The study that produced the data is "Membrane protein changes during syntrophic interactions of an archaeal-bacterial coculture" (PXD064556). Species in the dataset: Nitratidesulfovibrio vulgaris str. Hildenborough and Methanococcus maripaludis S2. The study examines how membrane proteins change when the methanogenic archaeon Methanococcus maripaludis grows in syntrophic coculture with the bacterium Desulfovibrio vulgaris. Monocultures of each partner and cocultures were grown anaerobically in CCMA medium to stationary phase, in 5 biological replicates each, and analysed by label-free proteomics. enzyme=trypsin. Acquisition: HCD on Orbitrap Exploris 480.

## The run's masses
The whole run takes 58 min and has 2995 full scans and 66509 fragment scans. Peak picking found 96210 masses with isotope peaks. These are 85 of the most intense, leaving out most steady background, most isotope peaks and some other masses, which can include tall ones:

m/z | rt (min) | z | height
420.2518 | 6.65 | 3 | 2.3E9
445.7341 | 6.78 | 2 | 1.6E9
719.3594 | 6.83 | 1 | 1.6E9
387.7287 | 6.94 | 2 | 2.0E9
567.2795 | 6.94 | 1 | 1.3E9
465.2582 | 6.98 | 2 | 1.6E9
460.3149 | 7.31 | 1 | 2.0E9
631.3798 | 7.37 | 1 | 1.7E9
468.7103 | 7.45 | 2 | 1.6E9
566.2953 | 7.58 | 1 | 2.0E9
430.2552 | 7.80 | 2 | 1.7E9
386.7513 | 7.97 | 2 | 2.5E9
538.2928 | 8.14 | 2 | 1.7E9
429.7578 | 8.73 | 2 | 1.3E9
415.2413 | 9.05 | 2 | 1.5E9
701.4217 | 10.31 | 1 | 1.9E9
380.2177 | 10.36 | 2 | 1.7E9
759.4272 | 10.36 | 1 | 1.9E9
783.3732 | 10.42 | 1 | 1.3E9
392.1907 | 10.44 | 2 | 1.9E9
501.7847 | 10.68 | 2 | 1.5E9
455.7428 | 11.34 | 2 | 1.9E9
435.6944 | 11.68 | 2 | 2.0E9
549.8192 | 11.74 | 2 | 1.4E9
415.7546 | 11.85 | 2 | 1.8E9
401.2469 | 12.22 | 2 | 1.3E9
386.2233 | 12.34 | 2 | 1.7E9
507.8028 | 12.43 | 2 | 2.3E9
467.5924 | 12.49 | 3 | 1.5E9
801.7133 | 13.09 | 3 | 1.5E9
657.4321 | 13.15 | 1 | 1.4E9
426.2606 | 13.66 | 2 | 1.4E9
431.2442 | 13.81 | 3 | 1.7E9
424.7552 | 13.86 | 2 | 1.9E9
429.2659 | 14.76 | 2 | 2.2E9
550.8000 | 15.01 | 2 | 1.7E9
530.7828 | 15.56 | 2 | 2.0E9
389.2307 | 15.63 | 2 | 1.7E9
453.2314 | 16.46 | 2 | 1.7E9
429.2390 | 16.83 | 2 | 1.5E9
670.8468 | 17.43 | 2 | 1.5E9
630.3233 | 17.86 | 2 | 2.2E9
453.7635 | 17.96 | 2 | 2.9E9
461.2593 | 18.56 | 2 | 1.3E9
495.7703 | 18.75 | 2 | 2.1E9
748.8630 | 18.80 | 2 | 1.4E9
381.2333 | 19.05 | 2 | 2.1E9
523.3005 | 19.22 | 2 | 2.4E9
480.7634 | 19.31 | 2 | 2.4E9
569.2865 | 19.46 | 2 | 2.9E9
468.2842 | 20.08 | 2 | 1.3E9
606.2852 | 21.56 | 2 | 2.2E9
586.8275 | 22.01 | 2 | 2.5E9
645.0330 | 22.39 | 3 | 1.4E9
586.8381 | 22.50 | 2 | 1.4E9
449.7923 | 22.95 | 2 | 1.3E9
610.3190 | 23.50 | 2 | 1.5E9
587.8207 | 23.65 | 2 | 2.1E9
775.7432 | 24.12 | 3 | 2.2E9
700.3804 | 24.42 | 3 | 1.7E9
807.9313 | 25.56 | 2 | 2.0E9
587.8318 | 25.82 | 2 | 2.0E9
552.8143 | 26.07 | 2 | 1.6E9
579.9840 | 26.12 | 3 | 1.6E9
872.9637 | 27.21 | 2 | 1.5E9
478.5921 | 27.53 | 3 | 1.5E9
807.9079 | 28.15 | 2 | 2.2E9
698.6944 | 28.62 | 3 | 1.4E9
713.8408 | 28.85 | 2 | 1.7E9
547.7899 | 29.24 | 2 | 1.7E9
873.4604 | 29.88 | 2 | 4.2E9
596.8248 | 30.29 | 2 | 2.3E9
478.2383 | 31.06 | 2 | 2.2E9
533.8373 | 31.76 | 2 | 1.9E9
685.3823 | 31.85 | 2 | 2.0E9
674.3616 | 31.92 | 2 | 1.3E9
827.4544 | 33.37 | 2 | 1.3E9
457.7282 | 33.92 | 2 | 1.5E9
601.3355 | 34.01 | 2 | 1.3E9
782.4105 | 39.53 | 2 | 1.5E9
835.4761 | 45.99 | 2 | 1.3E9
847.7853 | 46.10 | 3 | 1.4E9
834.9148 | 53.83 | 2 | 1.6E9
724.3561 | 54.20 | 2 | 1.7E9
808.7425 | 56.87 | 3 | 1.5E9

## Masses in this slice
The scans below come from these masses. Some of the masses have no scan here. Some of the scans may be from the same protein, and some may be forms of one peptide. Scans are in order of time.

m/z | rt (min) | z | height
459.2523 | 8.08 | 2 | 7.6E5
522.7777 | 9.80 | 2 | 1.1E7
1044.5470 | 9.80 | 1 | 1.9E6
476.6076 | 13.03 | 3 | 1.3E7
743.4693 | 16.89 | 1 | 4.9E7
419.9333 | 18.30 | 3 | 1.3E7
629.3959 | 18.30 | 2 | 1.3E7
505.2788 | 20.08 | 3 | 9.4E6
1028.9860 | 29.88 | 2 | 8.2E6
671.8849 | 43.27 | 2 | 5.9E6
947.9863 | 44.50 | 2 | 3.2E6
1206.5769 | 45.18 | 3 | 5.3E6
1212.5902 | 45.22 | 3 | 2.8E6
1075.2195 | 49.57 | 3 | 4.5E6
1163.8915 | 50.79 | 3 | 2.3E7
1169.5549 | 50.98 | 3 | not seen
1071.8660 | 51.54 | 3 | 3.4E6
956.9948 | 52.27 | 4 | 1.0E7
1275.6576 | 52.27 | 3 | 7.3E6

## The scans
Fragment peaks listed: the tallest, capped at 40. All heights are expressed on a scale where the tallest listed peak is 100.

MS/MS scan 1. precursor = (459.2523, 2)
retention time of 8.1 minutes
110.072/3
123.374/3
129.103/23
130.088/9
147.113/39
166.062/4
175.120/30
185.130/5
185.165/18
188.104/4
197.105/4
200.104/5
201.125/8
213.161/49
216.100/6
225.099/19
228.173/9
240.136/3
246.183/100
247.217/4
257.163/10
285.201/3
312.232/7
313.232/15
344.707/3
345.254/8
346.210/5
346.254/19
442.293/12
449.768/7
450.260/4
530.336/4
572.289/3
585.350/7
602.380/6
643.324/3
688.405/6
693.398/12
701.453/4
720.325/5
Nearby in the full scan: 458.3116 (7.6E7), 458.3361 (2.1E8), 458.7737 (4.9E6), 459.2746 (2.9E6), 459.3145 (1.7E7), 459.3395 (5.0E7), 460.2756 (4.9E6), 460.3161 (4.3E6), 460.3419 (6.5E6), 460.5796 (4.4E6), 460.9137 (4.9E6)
Interpretation: SHYAIAQK
Est. probability: 0.90
Other possibilities: n/a
Protein: Chemotaxis MotB protein, putative (DVU_2609, Q728J4, Nitratidesulfovibrio vulgaris)
Peak annotations:
| m/z | ion |
|---|---|
| 147.113 | y1 +K |
| 346.210 | y3 +AQ |
| 530.336 | y5 +AI |
| 693.398 | y6 +Y |
| 225.099 | b2 +SH |
| 572.289 | b5 +YAI |
| 643.324 | b6 +A |
| 129.103 | y1-H2O |
| 130.088 | y1-NH3 |
| 257.163 | y2-H2O |
| 197.105 | a2 |
| 110.072 | immonium H |

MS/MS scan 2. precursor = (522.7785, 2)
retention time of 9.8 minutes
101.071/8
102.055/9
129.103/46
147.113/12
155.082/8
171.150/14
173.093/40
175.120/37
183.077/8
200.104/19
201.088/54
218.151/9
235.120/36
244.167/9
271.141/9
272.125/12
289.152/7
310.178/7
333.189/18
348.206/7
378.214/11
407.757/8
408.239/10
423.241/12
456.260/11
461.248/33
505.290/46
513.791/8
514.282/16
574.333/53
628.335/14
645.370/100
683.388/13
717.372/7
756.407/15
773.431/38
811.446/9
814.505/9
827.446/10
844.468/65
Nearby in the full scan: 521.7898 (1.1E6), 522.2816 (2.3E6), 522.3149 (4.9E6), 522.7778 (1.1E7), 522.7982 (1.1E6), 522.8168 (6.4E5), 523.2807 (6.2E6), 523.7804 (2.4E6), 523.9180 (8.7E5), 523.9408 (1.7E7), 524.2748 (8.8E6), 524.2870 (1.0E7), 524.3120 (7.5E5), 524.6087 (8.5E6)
Interpretation: AEAQALQASR
Est. probability: 0.99
Other possibilities: n/a
Protein: tRNA_anti-like (DVU_1121, Q72D10, Nitratidesulfovibrio vulgaris)
Peak annotations:
| m/z | ion |
|---|---|
| 175.120 | y1 +R |
| 333.189 | y3 +AS |
| 461.248 | y4 +Q |
| 574.333 | y5 +L |
| 645.370 | y6 +A |
| 773.431 | y7 +Q |
| 844.468 | y8 +A |
| 201.088 | b2 +AE |
| 272.125 | b3 +A |
| 756.407 | y7-NH3 |
| 378.214 | y7-H2O++ |
| 827.446 | y8-NH3 |
| 183.077 | b2-H2O |
| 173.093 | a2 |
| 200.104 | internal AQ |
| 271.141 | internal AQA |
| 101.071 | immonium Q |
| 102.055 | immonium E |

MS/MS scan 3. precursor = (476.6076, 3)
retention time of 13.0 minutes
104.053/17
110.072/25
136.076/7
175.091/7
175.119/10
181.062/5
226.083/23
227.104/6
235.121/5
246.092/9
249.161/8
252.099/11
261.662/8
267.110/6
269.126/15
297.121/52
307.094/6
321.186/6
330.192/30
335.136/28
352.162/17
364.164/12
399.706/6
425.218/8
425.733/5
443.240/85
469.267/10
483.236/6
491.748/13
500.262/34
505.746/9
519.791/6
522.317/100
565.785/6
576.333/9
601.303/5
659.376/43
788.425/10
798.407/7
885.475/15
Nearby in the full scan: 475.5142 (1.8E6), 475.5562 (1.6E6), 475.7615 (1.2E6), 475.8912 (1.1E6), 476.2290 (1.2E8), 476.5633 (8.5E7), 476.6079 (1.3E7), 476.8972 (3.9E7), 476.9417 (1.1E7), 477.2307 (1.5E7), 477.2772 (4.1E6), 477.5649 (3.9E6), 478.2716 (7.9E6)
Interpretation: YIITHGEIKPTR
Est. probability: 0.60
Other possibilities: n/a
Protein: Chemotaxis MotB protein, putative (DVU_2609, Q728J4, Nitratidesulfovibrio vulgaris), if the peptide is right
Peak annotations:
| m/z | ion |
|---|---|
| 175.119 | y1 +R |
| 469.267 | y8++ |
| 519.791 | y9++ +T |
| 576.333 | y10++ +I |
| 249.161 | a2 |
| 110.072 | immonium H |
| 136.076 | immonium Y |

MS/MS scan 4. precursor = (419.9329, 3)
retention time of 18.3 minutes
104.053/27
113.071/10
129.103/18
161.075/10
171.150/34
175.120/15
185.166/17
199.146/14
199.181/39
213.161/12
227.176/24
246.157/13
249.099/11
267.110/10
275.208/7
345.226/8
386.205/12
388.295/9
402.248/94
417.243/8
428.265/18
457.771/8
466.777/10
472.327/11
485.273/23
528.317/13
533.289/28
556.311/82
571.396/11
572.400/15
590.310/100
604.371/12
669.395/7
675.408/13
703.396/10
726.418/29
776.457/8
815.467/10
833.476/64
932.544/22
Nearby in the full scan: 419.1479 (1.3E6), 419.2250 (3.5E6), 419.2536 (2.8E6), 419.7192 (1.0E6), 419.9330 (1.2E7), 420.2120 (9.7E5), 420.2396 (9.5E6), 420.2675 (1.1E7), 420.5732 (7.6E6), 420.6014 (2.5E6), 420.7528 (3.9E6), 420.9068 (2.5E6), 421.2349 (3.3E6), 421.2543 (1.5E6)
Interpretation: ILVVGTATDIKK
Est. probability: 0.99
Other possibilities: n/a
Protein: tRNA_anti-like (DVU_1121, Q72D10, Nitratidesulfovibrio vulgaris)
Peak annotations:
| m/z | ion |
|---|---|
| 275.208 | y2 +KK |
| 388.295 | y3 +I |
| 604.371 | y5 +TD |
| 675.408 | y6 +A |
| 776.457 | y7 +T |
| 833.476 | y8 +G |
| 417.243 | y8++ |
| 932.544 | y9 +V |
| 466.777 | y9++ |
| 227.176 | b2 +IL |
| 129.103 | y1-H2O |
| 815.467 | y8-H2O |
| 457.771 | y9-H2O++ |
| 199.181 | a2 |
Another precursor seems to contribute: KGEAVALGMGVAR, charge 3, m/z 420.24; its peaks: y1 175.120, y2 246.157, y3 345.226, b4 386.205, y4 402.248, b5 485.273, y5 533.289, b6 556.311, y6 590.310, b7 669.395, y7 703.396, b8 726.418

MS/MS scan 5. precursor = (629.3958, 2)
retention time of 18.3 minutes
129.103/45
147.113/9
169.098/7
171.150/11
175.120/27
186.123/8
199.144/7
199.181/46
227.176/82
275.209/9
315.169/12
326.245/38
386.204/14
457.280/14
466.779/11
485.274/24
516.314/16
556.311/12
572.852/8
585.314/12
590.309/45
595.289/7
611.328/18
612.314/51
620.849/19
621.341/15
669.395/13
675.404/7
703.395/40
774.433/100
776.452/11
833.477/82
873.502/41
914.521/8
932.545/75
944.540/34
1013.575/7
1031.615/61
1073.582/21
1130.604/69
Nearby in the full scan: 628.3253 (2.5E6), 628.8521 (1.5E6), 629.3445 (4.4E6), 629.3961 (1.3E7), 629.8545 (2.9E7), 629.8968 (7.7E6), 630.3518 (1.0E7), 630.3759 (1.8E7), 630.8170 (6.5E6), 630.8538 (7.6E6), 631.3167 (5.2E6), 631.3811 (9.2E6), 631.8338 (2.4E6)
The same neutral mass as scan 4, at another charge and at about the same time. Shared peaks include scan 4's b2, y2, y6, y7, y8, y9 and y9++.
Interpretation: ILVVGTATDIKK
Est. probability: 0.99
Other possibilities: n/a
Protein: tRNA_anti-like (DVU_1121, Q72D10, Nitratidesulfovibrio vulgaris)
Peak annotations:
| m/z | ion |
|---|---|
| 147.113 | y1 +K |
| 275.209 | y2 +K |
| 675.404 | y6 |
| 776.452 | y7 +T |
| 833.477 | y8 +G |
| 932.545 | y9 +V |
| 466.779 | y9++ |
| 1031.615 | y10 +V |
| 516.314 | y10++ |
| 572.852 | y11++ +L |
| 227.176 | b2 +IL |
| 326.245 | b3 +V |
| 129.103 | y1-H2O |
| 914.521 | y9-H2O |
| 199.181 | a2 |
| 171.150 | internal VV-CO |
| 199.144 | internal VV |
Another precursor seems to contribute: KGEAVALGMGVAR, charge 2, m/z 629.85; its peaks: y1 175.120, b2 186.123, b3 315.169, b4 386.204, b5 485.274, b6 556.311, y6 590.309, b7 669.395, y7 703.395, y8 774.433, y9 873.502, y10 944.540, y11 1073.582, y12 1130.604

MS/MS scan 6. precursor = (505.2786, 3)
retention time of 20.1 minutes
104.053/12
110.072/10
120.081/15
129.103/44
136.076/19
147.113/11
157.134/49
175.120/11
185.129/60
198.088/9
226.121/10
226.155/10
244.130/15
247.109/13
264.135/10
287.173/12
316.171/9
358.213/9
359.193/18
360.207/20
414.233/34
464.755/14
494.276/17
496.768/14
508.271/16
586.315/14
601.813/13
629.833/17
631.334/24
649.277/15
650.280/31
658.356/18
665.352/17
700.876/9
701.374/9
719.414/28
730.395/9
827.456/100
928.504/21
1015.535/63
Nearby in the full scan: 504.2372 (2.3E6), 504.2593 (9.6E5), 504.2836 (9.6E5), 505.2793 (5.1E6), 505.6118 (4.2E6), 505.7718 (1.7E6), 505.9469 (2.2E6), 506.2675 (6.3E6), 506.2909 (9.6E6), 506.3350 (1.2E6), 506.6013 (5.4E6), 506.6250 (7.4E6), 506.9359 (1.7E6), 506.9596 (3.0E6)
Interpretation: IAASGVSTPVHFTAR
Est. probability: 0.99
Other possibilities: n/a
Protein: Diaminopimelate epimerase (DVU_2746, Q727V8, Nitratidesulfovibrio vulgaris)
Peak annotations:
| m/z | ion |
|---|---|
| 175.120 | y1 +R |
| 494.276 | y4 +FTA |
| 631.334 | y5 +H |
| 316.171 | y5++ |
| 730.395 | y6 +V |
| 827.456 | y7 +P |
| 414.233 | y7++ |
| 928.504 | y8 +T |
| 464.755 | y8++ |
| 1015.535 | y9 +S |
| 508.271 | y9++ |
| 629.833 | y12++ +SGV |
| 665.352 | y13++ +A |
| 700.876 | y14++ +A |
| 185.129 | b2 +IA |
| 157.134 | a2 |
| 226.121 | internal SGV-H2O |
| 244.130 | internal SGV |
| 110.072 | immonium H |
| 120.081 | immonium F |
| 701.374 | y14++ 13C |

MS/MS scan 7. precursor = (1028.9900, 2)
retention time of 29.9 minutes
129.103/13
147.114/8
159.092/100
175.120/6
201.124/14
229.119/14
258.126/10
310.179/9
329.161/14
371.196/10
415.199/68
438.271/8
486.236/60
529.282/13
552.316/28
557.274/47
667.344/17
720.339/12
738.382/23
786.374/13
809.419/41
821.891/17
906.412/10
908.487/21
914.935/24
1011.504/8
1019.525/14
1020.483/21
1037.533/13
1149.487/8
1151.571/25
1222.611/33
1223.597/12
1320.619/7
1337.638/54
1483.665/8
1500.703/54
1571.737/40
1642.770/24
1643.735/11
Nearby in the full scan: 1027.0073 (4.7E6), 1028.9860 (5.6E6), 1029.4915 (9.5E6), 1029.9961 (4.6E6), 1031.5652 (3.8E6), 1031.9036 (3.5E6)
Interpretation: DLWAAYDANEVAADNKYK
Est. probability: 0.99
Other possibilities: n/a
Protein: tRNA_anti-like (DVU_1121, Q72D10, Nitratidesulfovibrio vulgaris)
Peak annotations:
| m/z | ion |
|---|---|
| 147.114 | y1 +K |
| 310.179 | y2 +Y |
| 438.271 | y3 +K |
| 552.316 | y4 +N |
| 667.344 | y5 +D |
| 738.382 | y6 +A |
| 809.419 | y7 +A |
| 908.487 | y8 +V |
| 1037.533 | y9 +E |
| 1151.571 | y10 +N |
| 1222.611 | y11 +A |
| 1337.638 | y12 +D |
| 1500.703 | y13 +Y |
| 1571.737 | y14 +A |
| 786.374 | y14++ |
| 1642.770 | y15 +A |
| 821.891 | y15++ |
| 914.935 | y16++ +W |
| 229.119 | b2 +DL |
| 415.199 | b3 +W |
| 486.236 | b4 +A |
| 557.274 | b5 +A |
| 720.339 | b6 +Y |
| 1149.487 | b10 |
| 129.103 | y1-H2O |
| 1019.525 | y9-H2O |
| 1320.619 | y12-NH3 |
| 1483.665 | y13-NH3 |
| 201.124 | a2 |
| 529.282 | a5 |
| 1020.483 | precursor-NH3++ |
| 258.126 | internal WA |
| 329.161 | internal WAA |
| 371.196 | internal EVAA |
| 159.092 | immonium W |

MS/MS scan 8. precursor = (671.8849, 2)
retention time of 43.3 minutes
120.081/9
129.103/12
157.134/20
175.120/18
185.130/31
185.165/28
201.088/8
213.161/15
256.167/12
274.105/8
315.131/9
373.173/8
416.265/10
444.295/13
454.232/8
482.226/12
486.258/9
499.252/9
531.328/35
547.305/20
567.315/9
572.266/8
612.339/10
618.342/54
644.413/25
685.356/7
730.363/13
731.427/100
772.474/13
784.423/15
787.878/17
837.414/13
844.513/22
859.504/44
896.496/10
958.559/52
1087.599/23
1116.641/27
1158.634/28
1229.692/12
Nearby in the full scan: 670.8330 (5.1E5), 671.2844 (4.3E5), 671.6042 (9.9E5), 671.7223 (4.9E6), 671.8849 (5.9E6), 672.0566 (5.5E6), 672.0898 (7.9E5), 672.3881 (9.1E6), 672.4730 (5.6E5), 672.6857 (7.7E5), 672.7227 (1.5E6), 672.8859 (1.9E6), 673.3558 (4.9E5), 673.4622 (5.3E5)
Interpretation: LAAENILAMLQR
Est. probability: 0.99
Other possibilities: n/a
Protein: NADH:ubiquinone reductase (non-electrogenic) (DVU_1165, Q72CW8, Nitratidesulfovibrio vulgaris)
Peak annotations:
| m/z | ion |
|---|---|
| 175.120 | y1 +R |
| 416.265 | y3 +LQ |
| 547.305 | y4 +M |
| 618.342 | y5 +A |
| 731.427 | y6 +L |
| 844.513 | y7 +I |
| 958.559 | y8 +N |
| 1087.599 | y9 +E |
| 1158.634 | y10 +A |
| 185.130 | b2 +LA |
| 256.167 | b3 +A |
| 499.252 | b5 +EN |
| 612.339 | b6 +I |
| 482.226 | b5-NH3 |
| 157.134 | a2 |
| 201.088 | internal AE |
| 315.131 | internal AEN |
Another precursor seems to contribute: IVSDAVQAIGTVSQLSGVLR, charge 3, m/z 671.72; its peaks: b2 213.161, y4 444.295, b5 486.258, y5 531.328, y6 644.413, y7 772.474, b8 784.423, y8 859.504, y11 1116.641

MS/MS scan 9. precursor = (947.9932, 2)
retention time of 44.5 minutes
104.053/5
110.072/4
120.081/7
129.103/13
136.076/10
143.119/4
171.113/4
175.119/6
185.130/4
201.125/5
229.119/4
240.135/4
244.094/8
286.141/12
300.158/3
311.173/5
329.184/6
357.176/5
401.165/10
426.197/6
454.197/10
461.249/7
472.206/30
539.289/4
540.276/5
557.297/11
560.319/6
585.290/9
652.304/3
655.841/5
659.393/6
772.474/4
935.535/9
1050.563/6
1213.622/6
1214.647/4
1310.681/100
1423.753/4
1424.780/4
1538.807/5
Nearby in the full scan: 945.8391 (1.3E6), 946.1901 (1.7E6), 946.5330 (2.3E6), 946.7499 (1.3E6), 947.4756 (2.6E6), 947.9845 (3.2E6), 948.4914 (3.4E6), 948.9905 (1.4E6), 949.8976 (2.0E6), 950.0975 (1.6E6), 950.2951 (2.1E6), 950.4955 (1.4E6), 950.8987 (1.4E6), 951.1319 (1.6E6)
Interpretation: ADGLDIPYDYLVVAAGSR
Est. probability: 0.90
Other possibilities: n/a
Protein: NADH:ubiquinone reductase (non-electrogenic) (DVU_1165, Q72CW8, Nitratidesulfovibrio vulgaris)
Peak annotations:
| m/z | ion |
|---|---|
| 175.119 | y1 +R |
| 461.249 | y5 |
| 560.319 | y6 +V |
| 659.393 | y7 +V |
| 772.474 | y8 +L |
| 935.535 | y9 +Y |
| 1050.563 | y10 +D |
| 1213.622 | y11 +Y |
| 1310.681 | y12 +P |
| 655.841 | y12++ |
| 1423.753 | y13 +I |
| 1538.807 | y14 +D |
| 244.094 | b3 +ADG |
| 357.176 | b4 +L |
| 472.206 | b5 +D |
| 585.290 | b6 +I |
| 454.197 | b5-H2O |
| 329.184 | a4 |
| 557.297 | a6 |
| 143.119 | internal GL-CO |
| 171.113 | internal GL |
| 201.125 | internal LD-CO |
| 229.119 | internal LD |
| 286.141 | internal DGL |
| 401.165 | internal DGLD |
| 652.304 | internal PYDYL |
| 136.076 | immonium Y |

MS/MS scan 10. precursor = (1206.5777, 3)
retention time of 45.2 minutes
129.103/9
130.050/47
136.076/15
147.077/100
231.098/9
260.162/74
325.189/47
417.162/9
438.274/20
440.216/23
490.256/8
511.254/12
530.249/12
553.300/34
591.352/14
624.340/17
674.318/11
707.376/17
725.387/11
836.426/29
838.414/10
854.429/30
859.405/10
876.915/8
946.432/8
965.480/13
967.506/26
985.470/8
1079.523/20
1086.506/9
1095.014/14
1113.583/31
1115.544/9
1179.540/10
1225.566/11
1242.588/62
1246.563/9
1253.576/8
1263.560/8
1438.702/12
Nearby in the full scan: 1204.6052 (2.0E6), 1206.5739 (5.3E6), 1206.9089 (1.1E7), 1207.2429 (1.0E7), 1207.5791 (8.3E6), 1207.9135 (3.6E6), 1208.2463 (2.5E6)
Interpretation: KLYSVNMENYPVQDAYANSWMPINIDATEIQ
Est. probability: 0.90
Other possibilities: n/a
Protein: Tungsten containing formylmethanofuran dehydrogenase, subunit A (fwdA, Q6LXU8, Methanococcus maripaludis)
Peak annotations:
| m/z | ion |
|---|---|
| 147.077 | y1 +Q |
| 260.162 | y2 +I |
| 490.256 | y4 +TE |
| 1113.583 | y10 |
| 591.352 | b5 |
| 965.480 | b8 +NME |
| 1079.523 | b9 +N |
| 1242.588 | b10 +Y |
| 1438.702 | b12 +PV |
| 876.915 | b15++ +QDA |
| 130.050 | y1-NH3 |
| 1225.566 | b10-NH3 |
| 231.098 | internal TE |
| 325.189 | internal PVQ |
| 417.162 | internal DATE |
| 438.274 | internal PINI |
| 440.216 | internal PVQD |
| 511.254 | internal PVQDA |
| 553.300 | internal PINID |
| 624.340 | internal PINIDA |
| 674.318 | internal PVQDAY |
| 136.076 | immonium Y |

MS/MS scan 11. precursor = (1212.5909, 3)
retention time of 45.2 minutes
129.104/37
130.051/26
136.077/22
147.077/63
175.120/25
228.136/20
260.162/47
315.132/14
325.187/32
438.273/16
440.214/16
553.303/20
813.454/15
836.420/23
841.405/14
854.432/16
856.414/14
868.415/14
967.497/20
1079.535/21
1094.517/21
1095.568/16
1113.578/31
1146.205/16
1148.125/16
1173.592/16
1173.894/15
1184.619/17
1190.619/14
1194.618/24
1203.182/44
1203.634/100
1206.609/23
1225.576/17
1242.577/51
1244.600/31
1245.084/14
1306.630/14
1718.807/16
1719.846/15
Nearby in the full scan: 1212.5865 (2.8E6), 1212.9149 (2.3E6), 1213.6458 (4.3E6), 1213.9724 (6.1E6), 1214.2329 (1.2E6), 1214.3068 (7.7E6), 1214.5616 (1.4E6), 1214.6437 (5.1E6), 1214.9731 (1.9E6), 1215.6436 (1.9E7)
Interpretation: KLYSVNMENYPVQDAYANSWM(ox)PINIDATEIQ at M+2
Est. probability: 0.50
Other possibilities: KLYSVNMENYPVQDAYANSW(ox)MPINIDATEIQ at M+2 0.35
Protein: Tungsten containing formylmethanofuran dehydrogenase, subunit A (fwdA, Q6LXU8, Methanococcus maripaludis)
Peak annotations (best match):
| m/z | ion |
|---|---|
| 147.077 | y1 +Q |
| 260.162 | y2 +I |
| 1113.578 | y10 |
| 1718.807 | y15 |
| 836.420 | b7 |
| 1079.535 | b9 +EN |
| 1242.577 | b10 +Y |
| 841.405 | b14++ |
| 1094.517 | b19++ |
| 130.051 | y1-NH3 |
| 1095.568 | y10-H2O |
| 1225.576 | b10-NH3 |
| 868.415 | b15-NH3++ |
| 315.132 | internal QDA |
| 325.187 | internal PVQ |
| 438.273 | internal PINI |
| 440.214 | internal PVQD |
| 553.303 | internal PINID |
| 136.077 | immonium Y |

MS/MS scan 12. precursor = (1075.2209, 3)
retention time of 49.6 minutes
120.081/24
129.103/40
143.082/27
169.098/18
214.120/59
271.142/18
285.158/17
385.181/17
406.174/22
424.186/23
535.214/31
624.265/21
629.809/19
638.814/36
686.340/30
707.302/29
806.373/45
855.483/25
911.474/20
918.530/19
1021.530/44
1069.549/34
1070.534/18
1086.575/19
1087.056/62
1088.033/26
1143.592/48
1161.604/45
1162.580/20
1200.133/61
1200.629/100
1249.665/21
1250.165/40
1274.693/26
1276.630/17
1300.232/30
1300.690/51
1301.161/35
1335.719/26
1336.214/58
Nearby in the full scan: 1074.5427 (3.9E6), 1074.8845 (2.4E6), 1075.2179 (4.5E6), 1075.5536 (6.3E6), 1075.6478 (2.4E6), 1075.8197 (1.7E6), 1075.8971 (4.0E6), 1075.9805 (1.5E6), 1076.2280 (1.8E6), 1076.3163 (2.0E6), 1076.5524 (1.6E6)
Interpretation: NGNVVKEVYGDTIFVNAEINESLESELLK
Est. probability: 0.60
Other possibilities: n/a
Protein: Tungsten containing formylmethanofuran dehydrogenase, subunit A (fwdA, Q6LXU8, Methanococcus maripaludis), if the peptide is right
Peak annotations:
| m/z | ion |
|---|---|
| 918.530 | y8 |
| 1161.604 | y10 +NE |
| 1274.693 | y11 +I |
| 385.181 | b4 |
| 1276.630 | b12 |
| 638.814 | b12++ |
| 129.103 | y1-H2O |
| 1143.592 | y10-H2O |
| 629.809 | b12-H2O++ |
| 686.340 | b13-H2O++ |
| 1069.549 | precursor-NH3+++ |
| 271.142 | internal GNV |
| 285.158 | internal VNA |
| 120.081 | immonium F |

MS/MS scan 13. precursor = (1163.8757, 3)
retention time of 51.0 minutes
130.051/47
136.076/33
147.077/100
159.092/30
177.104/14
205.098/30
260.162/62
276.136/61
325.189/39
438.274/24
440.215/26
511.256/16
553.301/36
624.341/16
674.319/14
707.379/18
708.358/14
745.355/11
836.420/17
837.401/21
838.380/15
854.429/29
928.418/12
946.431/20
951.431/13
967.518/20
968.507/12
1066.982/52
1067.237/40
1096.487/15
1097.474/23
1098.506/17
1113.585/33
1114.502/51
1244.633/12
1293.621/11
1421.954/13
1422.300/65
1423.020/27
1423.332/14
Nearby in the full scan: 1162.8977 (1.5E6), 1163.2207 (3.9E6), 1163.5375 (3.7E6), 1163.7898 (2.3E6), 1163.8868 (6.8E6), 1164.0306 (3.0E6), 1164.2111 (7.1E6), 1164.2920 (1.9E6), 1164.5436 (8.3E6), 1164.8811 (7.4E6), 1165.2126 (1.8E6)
Compared with scan 10, this peptide measures about 128.11 Da lighter. Shared peaks include scan 10's y1, y2 and y10. Moved by the same mass: that scan's b9 to 951.431 (b8 here), b10 to 1114.502 (b9 here).
Interpretation: LYSVNMENYPVQDAYANSWMPINIDATEIQ
Est. probability: 0.60
Other possibilities: n/a
Protein: Tungsten containing formylmethanofuran dehydrogenase, subunit A (fwdA, Q6LXU8, Methanococcus maripaludis), if the peptide is right
Peak annotations:
| m/z | ion |
|---|---|
| 147.077 | y1 +Q |
| 260.162 | y2 +I |
| 1113.585 | y10 |
| 1244.633 | y11 +M |
| 951.431 | b8 |
| 1114.502 | b9 +Y |
| 130.051 | y1-NH3 |
| 1096.487 | b9-H2O |
| 1097.474 | b9-NH3 |
| 325.189 | internal PVQ |
| 438.274 | internal PINI |
| 440.215 | internal PVQD |
| 511.256 | internal PVQDA |
| 553.301 | internal PINID |
| 624.341 | internal PINIDA |
| 674.319 | internal PVQDAY |
| 136.076 | immonium Y |
| 159.092 | immonium W |

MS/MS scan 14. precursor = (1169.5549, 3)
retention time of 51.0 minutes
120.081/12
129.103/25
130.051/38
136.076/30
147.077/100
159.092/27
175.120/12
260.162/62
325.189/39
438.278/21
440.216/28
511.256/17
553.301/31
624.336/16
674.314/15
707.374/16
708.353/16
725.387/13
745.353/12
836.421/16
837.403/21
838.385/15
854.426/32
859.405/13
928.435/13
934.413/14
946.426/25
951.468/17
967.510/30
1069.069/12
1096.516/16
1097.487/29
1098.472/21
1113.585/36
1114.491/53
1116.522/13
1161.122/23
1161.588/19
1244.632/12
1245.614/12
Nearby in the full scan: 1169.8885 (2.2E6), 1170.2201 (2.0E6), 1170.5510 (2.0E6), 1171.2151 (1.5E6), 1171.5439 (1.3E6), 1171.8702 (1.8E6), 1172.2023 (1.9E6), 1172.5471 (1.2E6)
Interpretation: LYSVNMENYPVQDAYANSW(ox)MPINIDATEIQ at M+1
Est. probability: 0.35
Other possibilities: LYSVNMENYPVQDAYANSWM(ox)PINIDATEIQ at M+1 0.15; LYSVNMENYP(ox)VQDAYANSWMPINIDATEIQ at M+1 0.05
Protein: Tungsten containing formylmethanofuran dehydrogenase, subunit A (fwdA, Q6LXU8, Methanococcus maripaludis), if the peptide is right
Peak annotations (best match):
| m/z | ion |
|---|---|
| 147.077 | y1 +Q |
| 260.162 | y2 +I |
| 1113.585 | y10 |
| 1244.632 | y11 +M |
| 1114.491 | b9 |
| 130.051 | y1-NH3 |
| 325.189 | internal PVQ |
| 440.216 | internal PVQD |
| 511.256 | internal PVQDA |
| 553.301 | internal PINID |
| 624.336 | internal PINIDA |
| 674.314 | internal PVQDAY |
| 136.076 | immonium Y |
| 159.092 | immonium W |

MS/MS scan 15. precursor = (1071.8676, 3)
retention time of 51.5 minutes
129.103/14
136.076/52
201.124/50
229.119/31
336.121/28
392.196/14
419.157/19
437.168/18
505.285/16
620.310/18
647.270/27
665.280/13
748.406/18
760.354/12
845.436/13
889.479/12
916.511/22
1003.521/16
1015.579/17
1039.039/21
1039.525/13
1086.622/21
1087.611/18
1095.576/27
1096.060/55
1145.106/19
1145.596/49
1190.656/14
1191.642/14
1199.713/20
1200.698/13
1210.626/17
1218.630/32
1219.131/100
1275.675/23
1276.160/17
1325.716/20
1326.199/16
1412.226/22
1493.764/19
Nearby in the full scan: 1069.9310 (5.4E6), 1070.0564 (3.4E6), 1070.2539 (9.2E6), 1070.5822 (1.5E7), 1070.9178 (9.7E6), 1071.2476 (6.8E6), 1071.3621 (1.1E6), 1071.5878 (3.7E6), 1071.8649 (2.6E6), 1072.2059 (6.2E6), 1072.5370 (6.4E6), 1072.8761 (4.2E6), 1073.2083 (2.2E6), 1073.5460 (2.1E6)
Interpretation: EVYGDTIFVNAEINESLESELLKDLNMK
Est. probability: 0.90
Other possibilities: n/a
Protein: Tungsten containing formylmethanofuran dehydrogenase, subunit A (fwdA, Q6LXU8, Methanococcus maripaludis)
Peak annotations:
| m/z | ion |
|---|---|
| 392.196 | y3 +NMK |
| 505.285 | y4 +L |
| 620.310 | y5 +D |
| 748.406 | y6 +K |
| 1190.656 | y10 |
| 1095.576 | y19++ |
| 1145.106 | y20++ +V |
| 1218.630 | y21++ +F |
| 1325.716 | y23++ +TI |
| 229.119 | b2 +EV |
| 665.280 | b6 |
| 129.103 | y1-H2O |
| 647.270 | b6-H2O |
| 760.354 | b7-H2O |
| 201.124 | a2 |
| 336.121 | internal YGD |
| 437.168 | internal YGDT |
| 136.076 | immonium Y |

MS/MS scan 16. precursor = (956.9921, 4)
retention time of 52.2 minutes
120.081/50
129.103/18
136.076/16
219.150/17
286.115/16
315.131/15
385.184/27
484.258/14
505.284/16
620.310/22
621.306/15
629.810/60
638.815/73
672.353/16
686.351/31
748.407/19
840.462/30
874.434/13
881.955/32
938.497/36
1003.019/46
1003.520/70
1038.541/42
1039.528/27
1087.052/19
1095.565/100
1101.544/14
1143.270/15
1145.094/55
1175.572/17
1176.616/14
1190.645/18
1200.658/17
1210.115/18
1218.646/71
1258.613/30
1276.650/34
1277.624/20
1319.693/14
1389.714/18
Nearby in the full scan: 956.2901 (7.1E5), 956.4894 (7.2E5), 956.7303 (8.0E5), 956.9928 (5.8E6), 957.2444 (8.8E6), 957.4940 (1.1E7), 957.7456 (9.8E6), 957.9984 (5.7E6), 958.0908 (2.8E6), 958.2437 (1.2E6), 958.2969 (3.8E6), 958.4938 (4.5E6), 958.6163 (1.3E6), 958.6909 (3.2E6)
Relative to scan 15, the neutral mass is about 611.36 Da heavier. The peaks in common include scan 15's y4, y5, y6, y10, y19++ and y20++. Moved by the same mass: that scan's b2 to 840.462 (b8 here).
Interpretation: NGNVVKEVYGDTIFVNAEINESLESELLKDLNMK
Est. probability: 0.99
Other possibilities: n/a
Protein: Tungsten containing formylmethanofuran dehydrogenase, subunit A (fwdA, Q6LXU8, Methanococcus maripaludis)
Peak annotations:
| m/z | ion |
|---|---|
| 505.284 | y4 |
| 620.310 | y5 +D |
| 748.407 | y6 +K |
| 1190.645 | y10 |
| 1319.693 | y11 +E |
| 881.955 | y15++ |
| 938.497 | y16++ +I |
| 1003.019 | y17++ +E |
| 1038.541 | y18++ +A |
| 1095.565 | y19++ +N |
| 1145.094 | y20++ +V |
| 1218.646 | y32+++ |
| 286.115 | b3 +NGN |
| 385.184 | b4 +V |
| 484.258 | b5 +V |
| 840.462 | b8 +KEV |
| 1003.520 | b9 +Y |
| 1175.572 | b11 +GD |
| 638.815 | b12++ +T |
| 1389.714 | b13 +I |
| 129.103 | y1-H2O |
| 1087.052 | y19-NH3++ |
| 1210.115 | y21-NH3++ |
| 1258.613 | b12-H2O |
| 629.810 | b12-H2O++ |
| 686.351 | b13-H2O++ |
| 315.131 | internal NAE |
| 120.081 | immonium F |
| 136.076 | immonium Y |

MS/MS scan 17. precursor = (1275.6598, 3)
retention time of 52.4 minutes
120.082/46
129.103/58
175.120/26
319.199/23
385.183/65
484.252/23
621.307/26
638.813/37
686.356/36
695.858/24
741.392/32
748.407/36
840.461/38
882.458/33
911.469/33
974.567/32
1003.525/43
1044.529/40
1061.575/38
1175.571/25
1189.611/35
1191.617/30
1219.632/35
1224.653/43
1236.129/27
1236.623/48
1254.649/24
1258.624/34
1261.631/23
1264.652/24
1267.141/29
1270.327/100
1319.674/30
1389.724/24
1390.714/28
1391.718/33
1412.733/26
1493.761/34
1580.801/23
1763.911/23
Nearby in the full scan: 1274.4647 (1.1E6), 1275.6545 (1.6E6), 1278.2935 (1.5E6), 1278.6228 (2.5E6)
The same neutral mass as scan 16, at another charge and at about the same time. Recurring here: that scan's b5, b8, b9, b11, b12++, b13, y6 and y11.
Interpretation: NGNVVKEVYGDTIFVNAEINESLESELLKDLNMK
Est. probability: 0.90
Other possibilities: n/a
Protein: Tungsten containing formylmethanofuran dehydrogenase, subunit A (fwdA, Q6LXU8, Methanococcus maripaludis)
Peak annotations:
| m/z | ion |
|---|---|
| 748.407 | y6 |
| 974.567 | y8 +LL |
| 1319.674 | y11 +ESE |
| 385.183 | b4 |
| 484.252 | b5 +V |
| 741.392 | b7 +KE |
| 840.461 | b8 +V |
| 1003.525 | b9 +Y |
| 1175.571 | b11 +GD |
| 638.813 | b12++ +T |
| 1389.724 | b13 +I |
| 129.103 | y1-H2O |
| 1258.624 | b12-H2O |
| 686.356 | b13-H2O++ |
| 120.082 | immonium F |

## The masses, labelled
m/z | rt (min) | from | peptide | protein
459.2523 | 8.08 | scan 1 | SHYAIAQK | Chemotaxis MotB protein, putative (Q728J4)
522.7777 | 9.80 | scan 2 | AEAQALQASR | tRNA_anti-like (Q72D10)
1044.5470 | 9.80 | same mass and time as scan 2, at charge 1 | AEAQALQASR | tRNA_anti-like (Q72D10)
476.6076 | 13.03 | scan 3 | YIITHGEIKPTR (uncertain) | Chemotaxis MotB protein, putative (Q728J4), if the peptide is right
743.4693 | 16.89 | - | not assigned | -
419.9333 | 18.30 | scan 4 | ILVVGTATDIKK | tRNA_anti-like (Q72D10)
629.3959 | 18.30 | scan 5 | ILVVGTATDIKK | tRNA_anti-like (Q72D10)
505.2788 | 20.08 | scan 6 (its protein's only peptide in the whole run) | IAASGVSTPVHFTAR | Diaminopimelate epimerase (Q727V8) (rests on one peptide)
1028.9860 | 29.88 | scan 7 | DLWAAYDANEVAADNKYK | tRNA_anti-like (Q72D10)
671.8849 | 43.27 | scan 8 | LAAENILAMLQR | NADH:ubiquinone reductase (non-electrogenic) (Q72CW8)
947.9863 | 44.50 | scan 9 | ADGLDIPYDYLVVAAGSR | NADH:ubiquinone reductase (non-electrogenic) (Q72CW8)
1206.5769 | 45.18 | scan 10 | KLYSVNMENYPVQDAYANSWMPINIDATEIQ | fwdA
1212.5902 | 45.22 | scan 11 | KLYSVNMENYPVQDAYANSWM(ox)PINIDATEIQ at M+2 (site uncertain) | fwdA
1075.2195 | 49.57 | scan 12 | NGNVVKEVYGDTIFVNAEINESLESELLK (uncertain) | fwdA, if the peptide is right
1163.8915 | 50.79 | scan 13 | LYSVNMENYPVQDAYANSWMPINIDATEIQ (uncertain) | fwdA, if the peptide is right
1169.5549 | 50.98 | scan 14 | LYSVNMENYPVQDAYANSW(ox)MPINIDATEIQ at M+1 (only a guess) | fwdA, if the peptide is right
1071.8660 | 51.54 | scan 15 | EVYGDTIFVNAEINESLESELLKDLNMK | fwdA
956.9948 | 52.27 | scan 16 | NGNVVKEVYGDTIFVNAEINESLESELLKDLNMK | fwdA
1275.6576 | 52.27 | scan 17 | NGNVVKEVYGDTIFVNAEINESLESELLKDLNMK | fwdA

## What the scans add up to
- Scans 2, 4, 5 and 7: 3 peptides of tRNA_anti-like (DVU_1121, Q72D10, Nitratidesulfovibrio vulgaris). These scans cover residues 99-108, 113-130 and 134-145 of its 206 residues.
- Scans 8 and 9: 2 peptides of NADH:ubiquinone reductase (non-electrogenic) (DVU_1165, Q72CW8, Nitratidesulfovibrio vulgaris). These scans cover residues 91-108 and 322-333 of its 439 residues.
- Scans 10, 11, 15, 16 and 17: 3 peptides of Tungsten containing formylmethanofuran dehydrogenase, subunit A (fwdA, Q6LXU8, Methanococcus maripaludis). These scans cover residues 501-534 and 537-567 of its 567 residues. Scans 12, 13 and 14 may belong here too.